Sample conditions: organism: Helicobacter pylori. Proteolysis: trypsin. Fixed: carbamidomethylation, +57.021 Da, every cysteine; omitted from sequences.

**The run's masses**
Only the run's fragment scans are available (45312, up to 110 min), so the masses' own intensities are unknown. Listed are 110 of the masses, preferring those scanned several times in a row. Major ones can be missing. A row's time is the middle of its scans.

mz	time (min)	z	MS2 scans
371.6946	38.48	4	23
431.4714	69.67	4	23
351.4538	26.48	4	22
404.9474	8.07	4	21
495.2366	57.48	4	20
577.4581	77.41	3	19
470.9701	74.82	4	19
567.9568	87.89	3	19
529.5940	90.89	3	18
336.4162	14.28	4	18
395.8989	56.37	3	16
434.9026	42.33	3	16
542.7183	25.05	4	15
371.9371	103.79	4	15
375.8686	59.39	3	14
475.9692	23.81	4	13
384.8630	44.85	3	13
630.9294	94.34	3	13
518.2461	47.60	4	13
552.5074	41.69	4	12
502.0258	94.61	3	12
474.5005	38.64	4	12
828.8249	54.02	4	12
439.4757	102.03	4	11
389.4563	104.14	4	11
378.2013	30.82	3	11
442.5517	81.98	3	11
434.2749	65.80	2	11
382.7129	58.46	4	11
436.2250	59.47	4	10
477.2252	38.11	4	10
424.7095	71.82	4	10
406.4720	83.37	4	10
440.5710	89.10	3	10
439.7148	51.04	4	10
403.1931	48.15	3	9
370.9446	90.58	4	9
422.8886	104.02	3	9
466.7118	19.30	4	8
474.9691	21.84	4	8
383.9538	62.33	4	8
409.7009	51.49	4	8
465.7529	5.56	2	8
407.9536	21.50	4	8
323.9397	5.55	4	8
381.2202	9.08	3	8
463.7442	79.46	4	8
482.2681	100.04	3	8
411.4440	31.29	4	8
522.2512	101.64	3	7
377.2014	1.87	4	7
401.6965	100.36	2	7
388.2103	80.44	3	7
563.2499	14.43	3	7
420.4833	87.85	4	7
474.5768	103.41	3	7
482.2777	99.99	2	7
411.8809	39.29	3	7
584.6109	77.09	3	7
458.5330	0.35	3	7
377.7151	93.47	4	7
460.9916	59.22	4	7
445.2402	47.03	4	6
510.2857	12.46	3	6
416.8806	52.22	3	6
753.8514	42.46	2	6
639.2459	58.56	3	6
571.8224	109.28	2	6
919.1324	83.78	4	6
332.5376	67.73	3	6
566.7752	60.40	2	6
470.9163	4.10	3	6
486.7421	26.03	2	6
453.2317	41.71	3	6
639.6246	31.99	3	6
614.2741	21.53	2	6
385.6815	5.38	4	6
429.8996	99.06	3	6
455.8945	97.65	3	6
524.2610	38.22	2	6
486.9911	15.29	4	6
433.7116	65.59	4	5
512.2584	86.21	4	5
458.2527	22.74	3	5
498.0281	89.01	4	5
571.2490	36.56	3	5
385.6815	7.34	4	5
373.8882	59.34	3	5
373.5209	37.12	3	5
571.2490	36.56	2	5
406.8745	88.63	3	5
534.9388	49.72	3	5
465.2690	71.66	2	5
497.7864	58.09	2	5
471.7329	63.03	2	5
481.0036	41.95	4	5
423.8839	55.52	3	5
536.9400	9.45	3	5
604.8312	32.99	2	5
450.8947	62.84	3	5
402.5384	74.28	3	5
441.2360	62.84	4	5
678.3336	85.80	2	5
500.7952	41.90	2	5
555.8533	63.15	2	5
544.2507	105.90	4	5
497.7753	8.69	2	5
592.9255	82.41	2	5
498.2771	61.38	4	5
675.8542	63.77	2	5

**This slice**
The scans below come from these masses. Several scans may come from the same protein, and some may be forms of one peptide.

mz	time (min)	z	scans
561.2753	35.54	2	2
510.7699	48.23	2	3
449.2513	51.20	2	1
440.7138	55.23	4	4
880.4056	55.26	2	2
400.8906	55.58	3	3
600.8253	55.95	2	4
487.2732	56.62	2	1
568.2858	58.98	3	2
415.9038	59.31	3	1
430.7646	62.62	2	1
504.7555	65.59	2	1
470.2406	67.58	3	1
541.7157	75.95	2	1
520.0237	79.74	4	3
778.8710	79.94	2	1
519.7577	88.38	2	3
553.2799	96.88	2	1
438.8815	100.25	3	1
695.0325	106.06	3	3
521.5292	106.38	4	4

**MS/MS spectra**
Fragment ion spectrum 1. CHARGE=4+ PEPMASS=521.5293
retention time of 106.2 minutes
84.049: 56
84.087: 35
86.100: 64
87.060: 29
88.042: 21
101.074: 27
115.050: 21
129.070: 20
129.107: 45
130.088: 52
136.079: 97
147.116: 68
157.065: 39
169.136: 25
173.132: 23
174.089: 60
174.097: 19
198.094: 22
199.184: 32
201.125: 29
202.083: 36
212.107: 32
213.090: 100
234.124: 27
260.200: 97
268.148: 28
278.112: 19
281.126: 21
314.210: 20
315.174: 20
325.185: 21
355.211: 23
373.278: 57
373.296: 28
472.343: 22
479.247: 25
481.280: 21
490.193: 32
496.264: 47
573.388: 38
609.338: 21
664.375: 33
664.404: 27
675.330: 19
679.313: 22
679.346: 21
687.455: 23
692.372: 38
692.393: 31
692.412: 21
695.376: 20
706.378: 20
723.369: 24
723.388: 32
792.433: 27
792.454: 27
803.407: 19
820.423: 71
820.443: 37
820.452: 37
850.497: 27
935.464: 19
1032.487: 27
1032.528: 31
Interpretation: NSPNQRPVQPDYNTVIIK (very likely)
Annotated peaks:
130.088	y1-NH3
174.089	a2
202.083	b2
260.200	y2
281.126	b3-H2O
373.278	y3
472.343	y4
573.388	y5
679.313	b6-H2O
850.497	y7

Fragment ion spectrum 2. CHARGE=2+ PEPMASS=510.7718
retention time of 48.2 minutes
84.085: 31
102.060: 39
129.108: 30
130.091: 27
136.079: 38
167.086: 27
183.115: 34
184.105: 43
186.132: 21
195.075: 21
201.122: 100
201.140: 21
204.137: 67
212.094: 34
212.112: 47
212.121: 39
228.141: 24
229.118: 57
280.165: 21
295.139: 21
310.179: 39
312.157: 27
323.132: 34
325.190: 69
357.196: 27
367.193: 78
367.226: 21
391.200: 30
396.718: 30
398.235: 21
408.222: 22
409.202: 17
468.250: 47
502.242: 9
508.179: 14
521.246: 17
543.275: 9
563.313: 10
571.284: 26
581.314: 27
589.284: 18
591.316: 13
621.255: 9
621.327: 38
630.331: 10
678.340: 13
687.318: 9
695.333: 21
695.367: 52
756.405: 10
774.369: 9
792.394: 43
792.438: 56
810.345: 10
Interpretation: VEPNLTYGK (near certain)
Annotated peaks:
136.079	Imm-Y
201.122	a2
204.137	y2
229.118	b2
325.190	internal PNL
367.193	y3
396.718	y7^2
468.250	y4
563.313	y5-H2O
678.340	y6-NH3
695.367	y6
792.438	y7

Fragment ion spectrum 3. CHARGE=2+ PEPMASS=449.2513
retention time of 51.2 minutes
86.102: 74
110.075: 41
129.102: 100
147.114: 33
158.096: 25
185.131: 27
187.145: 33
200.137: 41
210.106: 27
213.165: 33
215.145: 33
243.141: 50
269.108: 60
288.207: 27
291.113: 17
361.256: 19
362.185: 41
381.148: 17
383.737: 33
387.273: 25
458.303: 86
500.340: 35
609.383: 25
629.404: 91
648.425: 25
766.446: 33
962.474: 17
Interpretation: MHELVLR (very likely)
Annotated peaks:
158.096	y1-NH3
269.108	b2
288.207	y2
383.737	y6^2
387.273	y3
629.404	y5
766.446	y6

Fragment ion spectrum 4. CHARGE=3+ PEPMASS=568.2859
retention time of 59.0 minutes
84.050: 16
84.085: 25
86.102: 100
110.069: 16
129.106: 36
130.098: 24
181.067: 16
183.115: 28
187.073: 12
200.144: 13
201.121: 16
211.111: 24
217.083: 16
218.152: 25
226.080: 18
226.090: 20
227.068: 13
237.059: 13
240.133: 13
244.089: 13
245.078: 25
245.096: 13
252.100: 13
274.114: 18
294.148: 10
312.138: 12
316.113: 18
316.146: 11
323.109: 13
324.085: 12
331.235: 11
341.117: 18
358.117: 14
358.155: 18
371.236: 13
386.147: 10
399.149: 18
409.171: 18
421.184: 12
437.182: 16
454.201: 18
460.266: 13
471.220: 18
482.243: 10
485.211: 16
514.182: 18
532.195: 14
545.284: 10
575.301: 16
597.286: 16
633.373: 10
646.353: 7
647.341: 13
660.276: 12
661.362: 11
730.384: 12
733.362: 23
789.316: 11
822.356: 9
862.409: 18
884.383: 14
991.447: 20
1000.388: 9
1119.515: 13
Interpretation: LNQDIKEESADEIAK (near certain)
Annotated peaks:
201.121	y2-NH3
211.111	b2-NH3
218.152	y2
331.235	y3
454.201	b4-NH3
471.220	b4
575.301	y5
646.353	y6
733.362	y7
862.409	y8
991.447	y9

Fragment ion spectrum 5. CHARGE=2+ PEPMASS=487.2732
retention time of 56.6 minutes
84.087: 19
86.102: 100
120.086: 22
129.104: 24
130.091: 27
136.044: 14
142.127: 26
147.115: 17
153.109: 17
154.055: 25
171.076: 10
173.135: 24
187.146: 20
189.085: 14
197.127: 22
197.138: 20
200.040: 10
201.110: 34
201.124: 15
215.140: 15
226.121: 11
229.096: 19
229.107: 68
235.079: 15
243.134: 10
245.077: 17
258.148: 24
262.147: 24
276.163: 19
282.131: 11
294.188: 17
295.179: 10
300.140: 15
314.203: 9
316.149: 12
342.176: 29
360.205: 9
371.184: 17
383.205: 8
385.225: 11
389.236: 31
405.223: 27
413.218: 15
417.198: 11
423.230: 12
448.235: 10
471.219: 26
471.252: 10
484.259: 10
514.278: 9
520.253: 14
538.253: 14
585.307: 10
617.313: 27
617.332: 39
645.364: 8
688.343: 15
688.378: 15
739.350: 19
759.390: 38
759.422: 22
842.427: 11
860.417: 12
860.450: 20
Interpretation: ITAAPMIEK (near certain)
Annotated peaks:
129.104	y1-H2O
147.115	y1
187.146	a2
197.127	b2-H2O
215.140	b2
258.148	y2-H2O
389.236	y3
585.307	b6
617.332	y5
688.378	y6
759.422	y7
860.450	y8

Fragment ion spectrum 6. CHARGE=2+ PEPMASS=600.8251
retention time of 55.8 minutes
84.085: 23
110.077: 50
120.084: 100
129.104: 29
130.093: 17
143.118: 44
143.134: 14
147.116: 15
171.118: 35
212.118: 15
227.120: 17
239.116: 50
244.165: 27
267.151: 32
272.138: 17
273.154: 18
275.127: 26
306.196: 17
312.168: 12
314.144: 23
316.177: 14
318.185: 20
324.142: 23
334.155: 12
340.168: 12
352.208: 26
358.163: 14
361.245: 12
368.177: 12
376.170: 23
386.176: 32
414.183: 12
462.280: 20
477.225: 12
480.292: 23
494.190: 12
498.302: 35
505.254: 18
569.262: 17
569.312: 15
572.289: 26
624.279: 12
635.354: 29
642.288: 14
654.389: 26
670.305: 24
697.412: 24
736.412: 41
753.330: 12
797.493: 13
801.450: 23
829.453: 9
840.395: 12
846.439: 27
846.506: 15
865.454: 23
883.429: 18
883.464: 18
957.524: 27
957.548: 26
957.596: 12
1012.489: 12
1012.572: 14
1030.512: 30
Interpretation: AVFFTHHTLK (near certain)
Annotated peaks:
143.118	a2
147.116	y1
318.185	b3
361.245	y3
480.292	y4-H2O
498.302	y4
635.354	y5
736.412	y6
865.454	y7-H2O
883.464	y7

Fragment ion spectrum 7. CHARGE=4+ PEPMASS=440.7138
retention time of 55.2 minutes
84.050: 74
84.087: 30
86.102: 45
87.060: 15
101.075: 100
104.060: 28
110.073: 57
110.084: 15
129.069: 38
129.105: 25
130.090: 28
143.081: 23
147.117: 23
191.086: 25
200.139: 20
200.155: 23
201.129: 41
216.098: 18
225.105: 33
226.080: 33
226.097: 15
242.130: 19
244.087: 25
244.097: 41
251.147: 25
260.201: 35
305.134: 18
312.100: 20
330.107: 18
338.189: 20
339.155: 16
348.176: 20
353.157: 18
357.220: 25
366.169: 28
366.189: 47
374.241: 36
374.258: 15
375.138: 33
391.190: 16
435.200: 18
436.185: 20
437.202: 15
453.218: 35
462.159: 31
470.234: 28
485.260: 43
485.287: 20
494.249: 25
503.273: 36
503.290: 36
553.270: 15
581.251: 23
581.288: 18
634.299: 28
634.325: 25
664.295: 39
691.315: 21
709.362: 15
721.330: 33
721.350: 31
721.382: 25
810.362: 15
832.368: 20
Interpretation: GADIHSQTTQSMENIK (very likely)
Annotated peaks:
110.073	Imm-H
216.098	a3
226.080	b3-H2O
244.097	b3
260.201	y2
353.157	internal HSQ
374.241	y3
375.138	internal MEN
503.290	y4
581.288	y10-H2O^2
634.325	y5
691.315	b7-H2O
721.350	y6
810.362	b8

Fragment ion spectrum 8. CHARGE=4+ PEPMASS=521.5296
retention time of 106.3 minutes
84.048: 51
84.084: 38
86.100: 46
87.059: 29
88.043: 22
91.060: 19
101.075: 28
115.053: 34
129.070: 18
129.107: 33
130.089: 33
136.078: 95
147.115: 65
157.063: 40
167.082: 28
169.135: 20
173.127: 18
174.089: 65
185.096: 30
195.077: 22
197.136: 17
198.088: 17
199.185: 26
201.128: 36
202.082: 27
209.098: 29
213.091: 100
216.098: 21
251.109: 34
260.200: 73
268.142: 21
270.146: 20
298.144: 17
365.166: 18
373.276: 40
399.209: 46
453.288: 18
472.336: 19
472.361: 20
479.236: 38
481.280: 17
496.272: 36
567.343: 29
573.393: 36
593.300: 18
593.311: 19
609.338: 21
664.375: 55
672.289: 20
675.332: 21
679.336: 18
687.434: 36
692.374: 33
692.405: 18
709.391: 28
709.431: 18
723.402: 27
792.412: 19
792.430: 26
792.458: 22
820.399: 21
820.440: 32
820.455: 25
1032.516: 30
Same precursor as scan 1 and at about the same time. Recurring here: scan 1's b2, y2, y3 and y5.
Interpretation: NSPNQRPVQPDYNTVIIK (very likely)
Annotated peaks:
130.089	y1-NH3
136.078	Imm-Y
147.115	y1
174.089	a2
202.082	b2
260.200	y2
373.276	y3
399.209	internal NQR
573.393	y5
593.311	internal PNQRP
679.336	b6-H2O
687.434	y6

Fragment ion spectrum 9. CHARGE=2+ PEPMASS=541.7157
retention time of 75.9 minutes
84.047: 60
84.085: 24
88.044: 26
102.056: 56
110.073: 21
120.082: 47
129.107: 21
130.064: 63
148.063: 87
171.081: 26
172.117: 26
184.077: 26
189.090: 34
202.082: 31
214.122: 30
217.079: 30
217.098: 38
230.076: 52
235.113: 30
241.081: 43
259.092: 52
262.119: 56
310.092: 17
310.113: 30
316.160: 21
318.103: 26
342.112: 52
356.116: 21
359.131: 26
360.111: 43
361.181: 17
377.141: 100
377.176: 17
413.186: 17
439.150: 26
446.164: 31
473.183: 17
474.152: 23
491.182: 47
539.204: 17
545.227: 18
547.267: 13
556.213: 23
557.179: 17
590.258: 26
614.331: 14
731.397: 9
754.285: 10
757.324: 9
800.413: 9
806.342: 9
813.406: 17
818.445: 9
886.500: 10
Interpretation: NDFNVESEE (near certain)
Annotated peaks:
102.056	Imm-E
120.082	Imm-F
148.063	y1
202.082	a2
230.076	b2
259.092	y2-H2O
359.131	b3-H2O
377.141	b3
473.183	b4-H2O
491.182	b4
590.258	b5
806.342	b7

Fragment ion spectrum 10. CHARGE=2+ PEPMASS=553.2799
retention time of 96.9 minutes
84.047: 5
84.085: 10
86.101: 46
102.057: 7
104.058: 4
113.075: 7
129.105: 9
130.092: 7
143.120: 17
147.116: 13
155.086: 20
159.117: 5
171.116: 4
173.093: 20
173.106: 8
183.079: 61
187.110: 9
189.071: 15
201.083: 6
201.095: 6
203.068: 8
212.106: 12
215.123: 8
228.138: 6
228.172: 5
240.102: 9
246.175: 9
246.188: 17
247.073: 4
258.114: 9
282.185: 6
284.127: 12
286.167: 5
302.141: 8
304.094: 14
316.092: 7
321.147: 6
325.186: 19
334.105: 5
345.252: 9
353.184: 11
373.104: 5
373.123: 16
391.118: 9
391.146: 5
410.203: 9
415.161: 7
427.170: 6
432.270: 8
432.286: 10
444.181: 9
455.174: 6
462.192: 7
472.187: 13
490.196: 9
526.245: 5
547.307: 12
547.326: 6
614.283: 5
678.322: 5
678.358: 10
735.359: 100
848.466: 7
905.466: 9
Interpretation: EAGLGMDSVVK (near certain)
Annotated peaks:
173.093	a2
183.079	b2-H2O
201.083	b2
228.172	y2-H2O
240.102	b3-H2O
304.094	internal GMD
334.105	internal MDS
345.252	y3
353.184	b4-H2O
410.203	b5-H2O
432.286	y4
547.307	y5
678.358	y6
735.359	y7
848.466	y8
905.466	y9

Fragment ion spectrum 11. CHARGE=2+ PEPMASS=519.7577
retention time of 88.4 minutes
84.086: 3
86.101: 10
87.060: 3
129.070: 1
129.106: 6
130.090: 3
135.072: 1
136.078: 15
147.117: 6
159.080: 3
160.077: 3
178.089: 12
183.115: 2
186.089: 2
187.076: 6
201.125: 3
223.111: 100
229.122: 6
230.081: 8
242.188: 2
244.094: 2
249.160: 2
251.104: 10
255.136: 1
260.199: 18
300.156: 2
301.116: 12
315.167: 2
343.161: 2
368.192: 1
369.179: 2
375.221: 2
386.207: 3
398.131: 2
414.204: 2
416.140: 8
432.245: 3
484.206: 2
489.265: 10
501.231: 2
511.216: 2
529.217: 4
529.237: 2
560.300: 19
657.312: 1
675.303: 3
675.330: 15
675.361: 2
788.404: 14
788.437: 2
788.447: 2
Interpretation: SYLDAGGDLK (near certain)
Annotated peaks:
136.078	Imm-Y
223.111	a2
244.094	internal DAG
251.104	b2
260.199	y2
300.156	internal LDA
301.116	internal DAGG
343.161	internal GGDL
375.221	y3
432.245	y4
489.265	y5
560.300	y6
657.312	y7-H2O
675.330	y7
788.404	y8

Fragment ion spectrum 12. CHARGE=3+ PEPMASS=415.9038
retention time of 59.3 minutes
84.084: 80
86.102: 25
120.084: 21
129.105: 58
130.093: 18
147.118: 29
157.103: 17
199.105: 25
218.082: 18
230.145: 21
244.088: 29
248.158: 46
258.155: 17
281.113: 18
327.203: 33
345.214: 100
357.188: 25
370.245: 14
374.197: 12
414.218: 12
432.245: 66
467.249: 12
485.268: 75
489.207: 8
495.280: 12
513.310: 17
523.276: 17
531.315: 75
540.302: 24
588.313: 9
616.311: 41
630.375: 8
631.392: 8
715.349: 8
Interpretation: KLGADMVVSPTK (near certain)
Annotated peaks:
248.158	y2
327.203	y3-H2O
345.214	y3
370.245	b4
432.245	y4
485.268	b5
513.310	y5-H2O
531.315	y5
588.313	a6
616.311	b6
630.375	y6

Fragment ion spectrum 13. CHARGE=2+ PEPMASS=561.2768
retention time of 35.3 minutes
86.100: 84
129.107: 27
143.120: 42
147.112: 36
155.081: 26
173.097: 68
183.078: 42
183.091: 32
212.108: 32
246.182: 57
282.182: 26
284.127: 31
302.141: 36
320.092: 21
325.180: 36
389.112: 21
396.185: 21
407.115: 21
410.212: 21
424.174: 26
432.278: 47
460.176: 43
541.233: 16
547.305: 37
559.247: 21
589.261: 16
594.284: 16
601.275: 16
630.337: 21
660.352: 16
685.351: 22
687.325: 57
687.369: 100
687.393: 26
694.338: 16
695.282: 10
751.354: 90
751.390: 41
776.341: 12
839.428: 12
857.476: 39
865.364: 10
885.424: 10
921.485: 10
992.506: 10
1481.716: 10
Compared with scan 10, the neutral mass is about 15.99 Da heavier. The peaks in common include scan 10's y4 and y5. Shifted by that mass: scan 10's y6 to 694.338, y7 to 751.354.
Interpretation: EAGLGM[+15.9949]DSVVK (near certain)
Annotated peaks:
147.112	y1
183.078	b2-H2O
246.182	y2
320.092	internal GM[+15.9949]D
432.278	y4
547.305	y5
694.338	y6
751.354	y7
921.485	y9
992.506	y10

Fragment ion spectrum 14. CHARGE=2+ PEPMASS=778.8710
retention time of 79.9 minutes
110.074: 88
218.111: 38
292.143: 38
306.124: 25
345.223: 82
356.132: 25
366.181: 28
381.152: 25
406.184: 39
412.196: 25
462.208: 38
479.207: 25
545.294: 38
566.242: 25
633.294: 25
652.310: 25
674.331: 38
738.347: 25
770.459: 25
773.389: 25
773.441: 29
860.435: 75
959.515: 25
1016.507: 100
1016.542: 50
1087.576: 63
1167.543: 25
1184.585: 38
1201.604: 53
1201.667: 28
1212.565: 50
Interpretation: M[+15.9949]AHNAGVSVEAELGR (near certain)
Annotated peaks:
110.074	Imm-H
345.223	y3
356.132	b3
545.294	y5
674.331	y6
860.435	y8
959.515	y9
1016.542	y10
1087.576	y11
1184.585	y12-NH3
1201.604	y12

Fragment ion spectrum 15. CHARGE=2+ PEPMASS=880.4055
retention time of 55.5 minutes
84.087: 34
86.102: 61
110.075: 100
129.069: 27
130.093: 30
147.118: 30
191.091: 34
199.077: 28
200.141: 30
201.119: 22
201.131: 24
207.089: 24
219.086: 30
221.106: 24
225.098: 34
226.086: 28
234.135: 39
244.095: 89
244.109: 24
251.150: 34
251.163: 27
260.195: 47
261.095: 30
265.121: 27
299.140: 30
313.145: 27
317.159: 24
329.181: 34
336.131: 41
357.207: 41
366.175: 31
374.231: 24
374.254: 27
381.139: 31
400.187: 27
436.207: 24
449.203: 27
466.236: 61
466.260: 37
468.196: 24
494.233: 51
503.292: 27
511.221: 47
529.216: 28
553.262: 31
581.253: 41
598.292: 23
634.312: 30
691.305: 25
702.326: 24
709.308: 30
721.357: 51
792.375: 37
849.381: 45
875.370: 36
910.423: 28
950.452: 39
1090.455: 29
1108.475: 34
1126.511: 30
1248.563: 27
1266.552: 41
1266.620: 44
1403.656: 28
Same neutral mass as scan 7, in a different charge state and at about the same time. The peaks in common include scan 7's b3, y2, y4, y5 and y6.
Interpretation: GADIHSQTTQSMENIK (near certain)
Annotated peaks:
226.086	b3-H2O
244.095	b3
260.195	y2
357.207	y3-NH3
366.175	internal DIH
494.233	b5
503.292	y4
634.312	y5
691.305	b7-H2O
702.326	y12^2
721.357	y6
792.375	b8-H2O
950.452	y8
1126.511	b11
1266.620	y11
1403.656	y12

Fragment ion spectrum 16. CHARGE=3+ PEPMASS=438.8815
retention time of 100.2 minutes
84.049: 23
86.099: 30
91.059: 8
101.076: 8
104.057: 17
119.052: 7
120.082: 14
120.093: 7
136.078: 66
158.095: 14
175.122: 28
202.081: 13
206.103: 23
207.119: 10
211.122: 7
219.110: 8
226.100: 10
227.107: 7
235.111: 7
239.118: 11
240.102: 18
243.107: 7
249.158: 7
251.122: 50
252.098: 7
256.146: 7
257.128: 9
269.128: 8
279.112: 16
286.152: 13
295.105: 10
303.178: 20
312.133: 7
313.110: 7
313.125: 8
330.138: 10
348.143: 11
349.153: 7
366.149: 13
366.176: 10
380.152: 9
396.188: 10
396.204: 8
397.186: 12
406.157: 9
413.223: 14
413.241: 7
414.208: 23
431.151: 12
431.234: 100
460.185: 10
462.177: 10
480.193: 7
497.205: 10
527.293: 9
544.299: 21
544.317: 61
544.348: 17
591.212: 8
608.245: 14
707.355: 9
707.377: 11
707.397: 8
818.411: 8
Interpretation: MFSNQYIQQR (near certain)
Annotated peaks:
86.099	Imm-L/I
120.082	Imm-F
136.078	Imm-Y
158.095	y1-NH3
175.122	y1
202.081	internal SN
243.107	internal NQ
251.122	a2
279.112	b2
286.152	y2-NH3
303.178	y2
330.138	internal SNQ
348.143	b3-H2O
366.149	b3
413.223	y3-H2O
414.208	y3-NH3
431.234	y3
462.177	b4-H2O
480.193	b4
527.293	y4-NH3
544.317	y4
591.212	b5-NH3
608.245	b5
707.377	y5
818.411	y6-NH3

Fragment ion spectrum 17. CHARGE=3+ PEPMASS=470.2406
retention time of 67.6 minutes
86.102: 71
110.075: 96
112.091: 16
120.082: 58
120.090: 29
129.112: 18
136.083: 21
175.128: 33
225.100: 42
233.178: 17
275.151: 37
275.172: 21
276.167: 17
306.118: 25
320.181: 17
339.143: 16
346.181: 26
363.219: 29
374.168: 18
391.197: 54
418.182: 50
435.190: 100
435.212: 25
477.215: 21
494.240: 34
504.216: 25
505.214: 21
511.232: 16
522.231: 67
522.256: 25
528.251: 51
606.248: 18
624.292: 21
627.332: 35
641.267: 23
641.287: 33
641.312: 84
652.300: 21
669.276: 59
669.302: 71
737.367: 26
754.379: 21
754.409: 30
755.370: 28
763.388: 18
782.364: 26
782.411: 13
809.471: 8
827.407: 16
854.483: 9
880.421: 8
Interpretation: RYDSFIVHSER (near certain)
Annotated peaks:
120.082	Imm-F
129.112	a1
374.168	y3-NH3
391.197	y3
435.190	b3
494.240	a4
504.216	b4-H2O
505.214	b4-NH3
511.232	y4-NH3
522.231	b4
528.251	y4
627.332	y5
669.302	b5

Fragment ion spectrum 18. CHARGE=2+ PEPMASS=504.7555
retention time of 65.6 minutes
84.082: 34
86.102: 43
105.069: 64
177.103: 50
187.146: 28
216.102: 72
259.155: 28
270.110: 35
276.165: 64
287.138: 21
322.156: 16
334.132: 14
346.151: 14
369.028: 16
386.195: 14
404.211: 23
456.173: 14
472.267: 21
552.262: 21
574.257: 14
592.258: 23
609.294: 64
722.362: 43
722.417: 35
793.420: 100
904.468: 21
Interpretation: SQALGFETR (near certain)
Annotated peaks:
216.102	b2
270.110	b3-NH3
276.165	y2
287.138	b3
609.294	y5
793.420	y7
904.468	y8-NH3

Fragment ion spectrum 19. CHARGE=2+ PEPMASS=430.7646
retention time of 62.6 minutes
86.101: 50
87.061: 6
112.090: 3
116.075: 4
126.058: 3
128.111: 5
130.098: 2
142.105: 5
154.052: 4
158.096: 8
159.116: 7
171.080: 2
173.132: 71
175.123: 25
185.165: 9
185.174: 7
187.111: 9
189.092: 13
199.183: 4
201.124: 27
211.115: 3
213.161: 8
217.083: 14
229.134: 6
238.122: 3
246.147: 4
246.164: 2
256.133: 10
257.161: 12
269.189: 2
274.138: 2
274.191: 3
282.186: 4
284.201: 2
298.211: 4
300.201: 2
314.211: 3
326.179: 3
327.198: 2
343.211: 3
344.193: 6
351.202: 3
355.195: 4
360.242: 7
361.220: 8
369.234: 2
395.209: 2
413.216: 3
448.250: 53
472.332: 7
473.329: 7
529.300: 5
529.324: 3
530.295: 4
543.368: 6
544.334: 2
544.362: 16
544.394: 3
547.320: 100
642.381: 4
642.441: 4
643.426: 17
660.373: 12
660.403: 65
Interpretation: SLIVSSVR (near certain)
Annotated peaks:
185.165	internal IV-CO
201.124	b2
213.161	internal IV
257.161	y2-NH3
274.138	internal VSS
274.191	y2
314.211	b3
343.211	y3-H2O
344.193	y3-NH3
361.220	y3
448.250	y4
529.300	y5-H2O
530.295	y5-NH3
547.320	y5
642.381	y6-H2O
660.403	y6

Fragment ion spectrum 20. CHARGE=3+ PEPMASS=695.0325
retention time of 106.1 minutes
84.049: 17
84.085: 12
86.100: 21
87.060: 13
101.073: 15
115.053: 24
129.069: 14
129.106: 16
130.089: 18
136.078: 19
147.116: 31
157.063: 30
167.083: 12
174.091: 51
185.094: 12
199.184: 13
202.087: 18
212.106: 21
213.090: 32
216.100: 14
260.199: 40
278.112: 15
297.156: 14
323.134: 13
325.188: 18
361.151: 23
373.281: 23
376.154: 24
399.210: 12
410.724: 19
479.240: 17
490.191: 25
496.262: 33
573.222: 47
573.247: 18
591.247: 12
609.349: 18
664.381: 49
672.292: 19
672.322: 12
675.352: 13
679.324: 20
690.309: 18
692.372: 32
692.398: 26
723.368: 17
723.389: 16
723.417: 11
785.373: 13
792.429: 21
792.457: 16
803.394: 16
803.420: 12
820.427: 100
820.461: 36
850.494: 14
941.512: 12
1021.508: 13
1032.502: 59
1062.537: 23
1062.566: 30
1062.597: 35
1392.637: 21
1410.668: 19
The same neutral mass as scan 1, at another charge and at about the same time. Shared peaks include that scan's y2, y3 and y7.
Interpretation: NSPNQRPVQPDYNTVIIK (very likely)
Annotated peaks:
136.078	Imm-Y
174.091	a2
260.199	y2
373.281	y3
679.324	b6-H2O
690.309	b12-NH3^2
850.494	y7
941.512	y16^2
1021.508	b9
1062.597	y9

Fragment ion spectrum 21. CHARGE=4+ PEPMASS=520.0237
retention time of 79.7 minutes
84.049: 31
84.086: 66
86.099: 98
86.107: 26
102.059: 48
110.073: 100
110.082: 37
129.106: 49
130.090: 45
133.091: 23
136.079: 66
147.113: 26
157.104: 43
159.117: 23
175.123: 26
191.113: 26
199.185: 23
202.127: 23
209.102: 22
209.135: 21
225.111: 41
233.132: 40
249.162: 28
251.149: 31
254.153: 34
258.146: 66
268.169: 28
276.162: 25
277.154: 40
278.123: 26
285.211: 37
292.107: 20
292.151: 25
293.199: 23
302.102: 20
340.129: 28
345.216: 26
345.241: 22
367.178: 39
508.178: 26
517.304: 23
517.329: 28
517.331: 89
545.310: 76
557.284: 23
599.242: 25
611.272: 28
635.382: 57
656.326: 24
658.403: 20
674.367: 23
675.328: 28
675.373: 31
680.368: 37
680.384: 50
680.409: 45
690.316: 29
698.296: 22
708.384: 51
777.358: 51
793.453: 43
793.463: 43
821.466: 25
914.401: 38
Interpretation: RKPYYIIASAHSDEGLEK (very likely)
Annotated peaks:
86.099	Imm-L/I
110.073	Imm-H
136.079	Imm-Y
147.113	y1
258.146	y2-H2O
545.310	b4
557.284	y5-H2O
680.384	a5
708.384	b5
777.358	y7
821.466	b6

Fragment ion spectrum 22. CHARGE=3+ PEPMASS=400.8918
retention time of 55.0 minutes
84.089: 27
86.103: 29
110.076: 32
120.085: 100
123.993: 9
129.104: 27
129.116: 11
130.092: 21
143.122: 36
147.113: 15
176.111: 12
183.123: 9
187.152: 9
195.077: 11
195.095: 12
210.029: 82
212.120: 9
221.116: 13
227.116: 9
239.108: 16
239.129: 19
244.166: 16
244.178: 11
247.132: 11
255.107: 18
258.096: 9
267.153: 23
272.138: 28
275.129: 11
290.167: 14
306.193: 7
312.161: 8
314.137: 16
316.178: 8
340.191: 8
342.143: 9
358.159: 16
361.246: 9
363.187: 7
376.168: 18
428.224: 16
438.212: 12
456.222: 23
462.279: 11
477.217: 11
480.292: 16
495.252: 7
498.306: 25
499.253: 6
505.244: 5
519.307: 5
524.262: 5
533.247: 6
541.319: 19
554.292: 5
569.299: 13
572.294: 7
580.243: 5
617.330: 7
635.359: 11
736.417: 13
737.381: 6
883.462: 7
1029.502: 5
Same neutral mass as scan 6, in a different charge state. Recurring here: that scan's y1, y3, y4, y5, y6 and y7.
Interpretation: AVFFTHHTLK (very likely)
Annotated peaks:
147.113	y1
361.246	y3
480.292	y4-H2O
498.306	y4
635.359	y5
736.417	y6
883.462	y7

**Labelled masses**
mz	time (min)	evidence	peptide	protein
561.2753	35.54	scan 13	EAGLGM[+15.9949]DSVVK	RidA family protein (A0A0L0PCU3) (or a close relative)
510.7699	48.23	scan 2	VEPNLTYGK	lysS
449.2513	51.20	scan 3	MHELVLR	Uncharacterized protein (A0AAN1JZ44)
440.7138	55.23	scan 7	GADIHSQTTQSMENIK	RidA family protein (A0A0L0PCU3) (or a close relative)
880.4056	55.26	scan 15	GADIHSQTTQSMENIK	RidA family protein (A0A0L0PCU3) (or a close relative)
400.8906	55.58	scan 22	AVFFTHHTLK	cah
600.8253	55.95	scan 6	AVFFTHHTLK	cah
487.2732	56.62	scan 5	ITAAPMIEK	ruvB
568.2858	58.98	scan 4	LNQDIKEESADEIAK	ruvB
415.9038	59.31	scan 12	KLGADMVVSPTK	Potassium channel protein (A0A1V3A3V3)
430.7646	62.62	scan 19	SLIVSSVR	lysS
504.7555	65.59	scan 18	SQALGFETR	Uncharacterized protein (A0AAN1JZ44)
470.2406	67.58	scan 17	RYDSFIVHSER	Uncharacterized protein (A0AAN1JZ44)
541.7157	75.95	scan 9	NDFNVESEE	lysS
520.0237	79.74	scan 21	RKPYYIIASAHSDEGLEK	Potassium channel protein (A0A1V3A3V3)
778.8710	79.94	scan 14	M[+15.9949]AHNAGVSVEAELGR	fba
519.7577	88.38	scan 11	SYLDAGGDLK	fba
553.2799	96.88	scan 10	EAGLGMDSVVK	RidA family protein (A0A0L0PCU3) (or a close relative)
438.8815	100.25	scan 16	MFSNQYIQQR	lysS
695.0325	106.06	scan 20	NSPNQRPVQPDYNTVIIK	cah
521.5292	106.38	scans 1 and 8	NSPNQRPVQPDYNTVIIK	cah

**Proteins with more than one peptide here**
- Scans 1, 6, 8, 20 and 22: 2 peptides of carbonic anhydrase (cah, A0AAD1G3M6). These scans cover residues 79-88 and 224-241 of its 247 residues.
- Scans 2, 9, 16 and 19: 4 peptides of Lysine--tRNA ligase (lysS, P56126). These scans cover residues 1-10, 177-184, 349-357 and 493-501 of its 501 residues.
- Scans 3, 17 and 18: 3 peptides of Uncharacterized protein (C2842_07050, A0AAN1JZ44). These scans cover residues 20-35 and 168-178 of its 183 residues.
- Scans 4 and 5: 2 peptides of Holliday junction branch migration complex subunit RuvB (ruvB, Q9ZM57). These scans cover residues 83-91 and 198-212 of its 336 residues.
- Scans 7, 10, 13 and 15: 2 peptides of RidA family protein (F7218_04450, A0A0L0PCU3). These scans cover residues 44-59 and 64-74 of its 125 residues. Each could also come from a close relative.
- Scans 11 and 14: 2 peptides of Fructose-bisphosphate aldolase (fba, Q9ZMQ6). These scans cover residues 123-137 and 222-231 of its 307 residues.
- Scans 12 and 21: 2 peptides of Potassium channel protein (EGV97_02945, A0A1V3A3V3). These scans cover residues 230-247 and 250-261 of its 378 residues.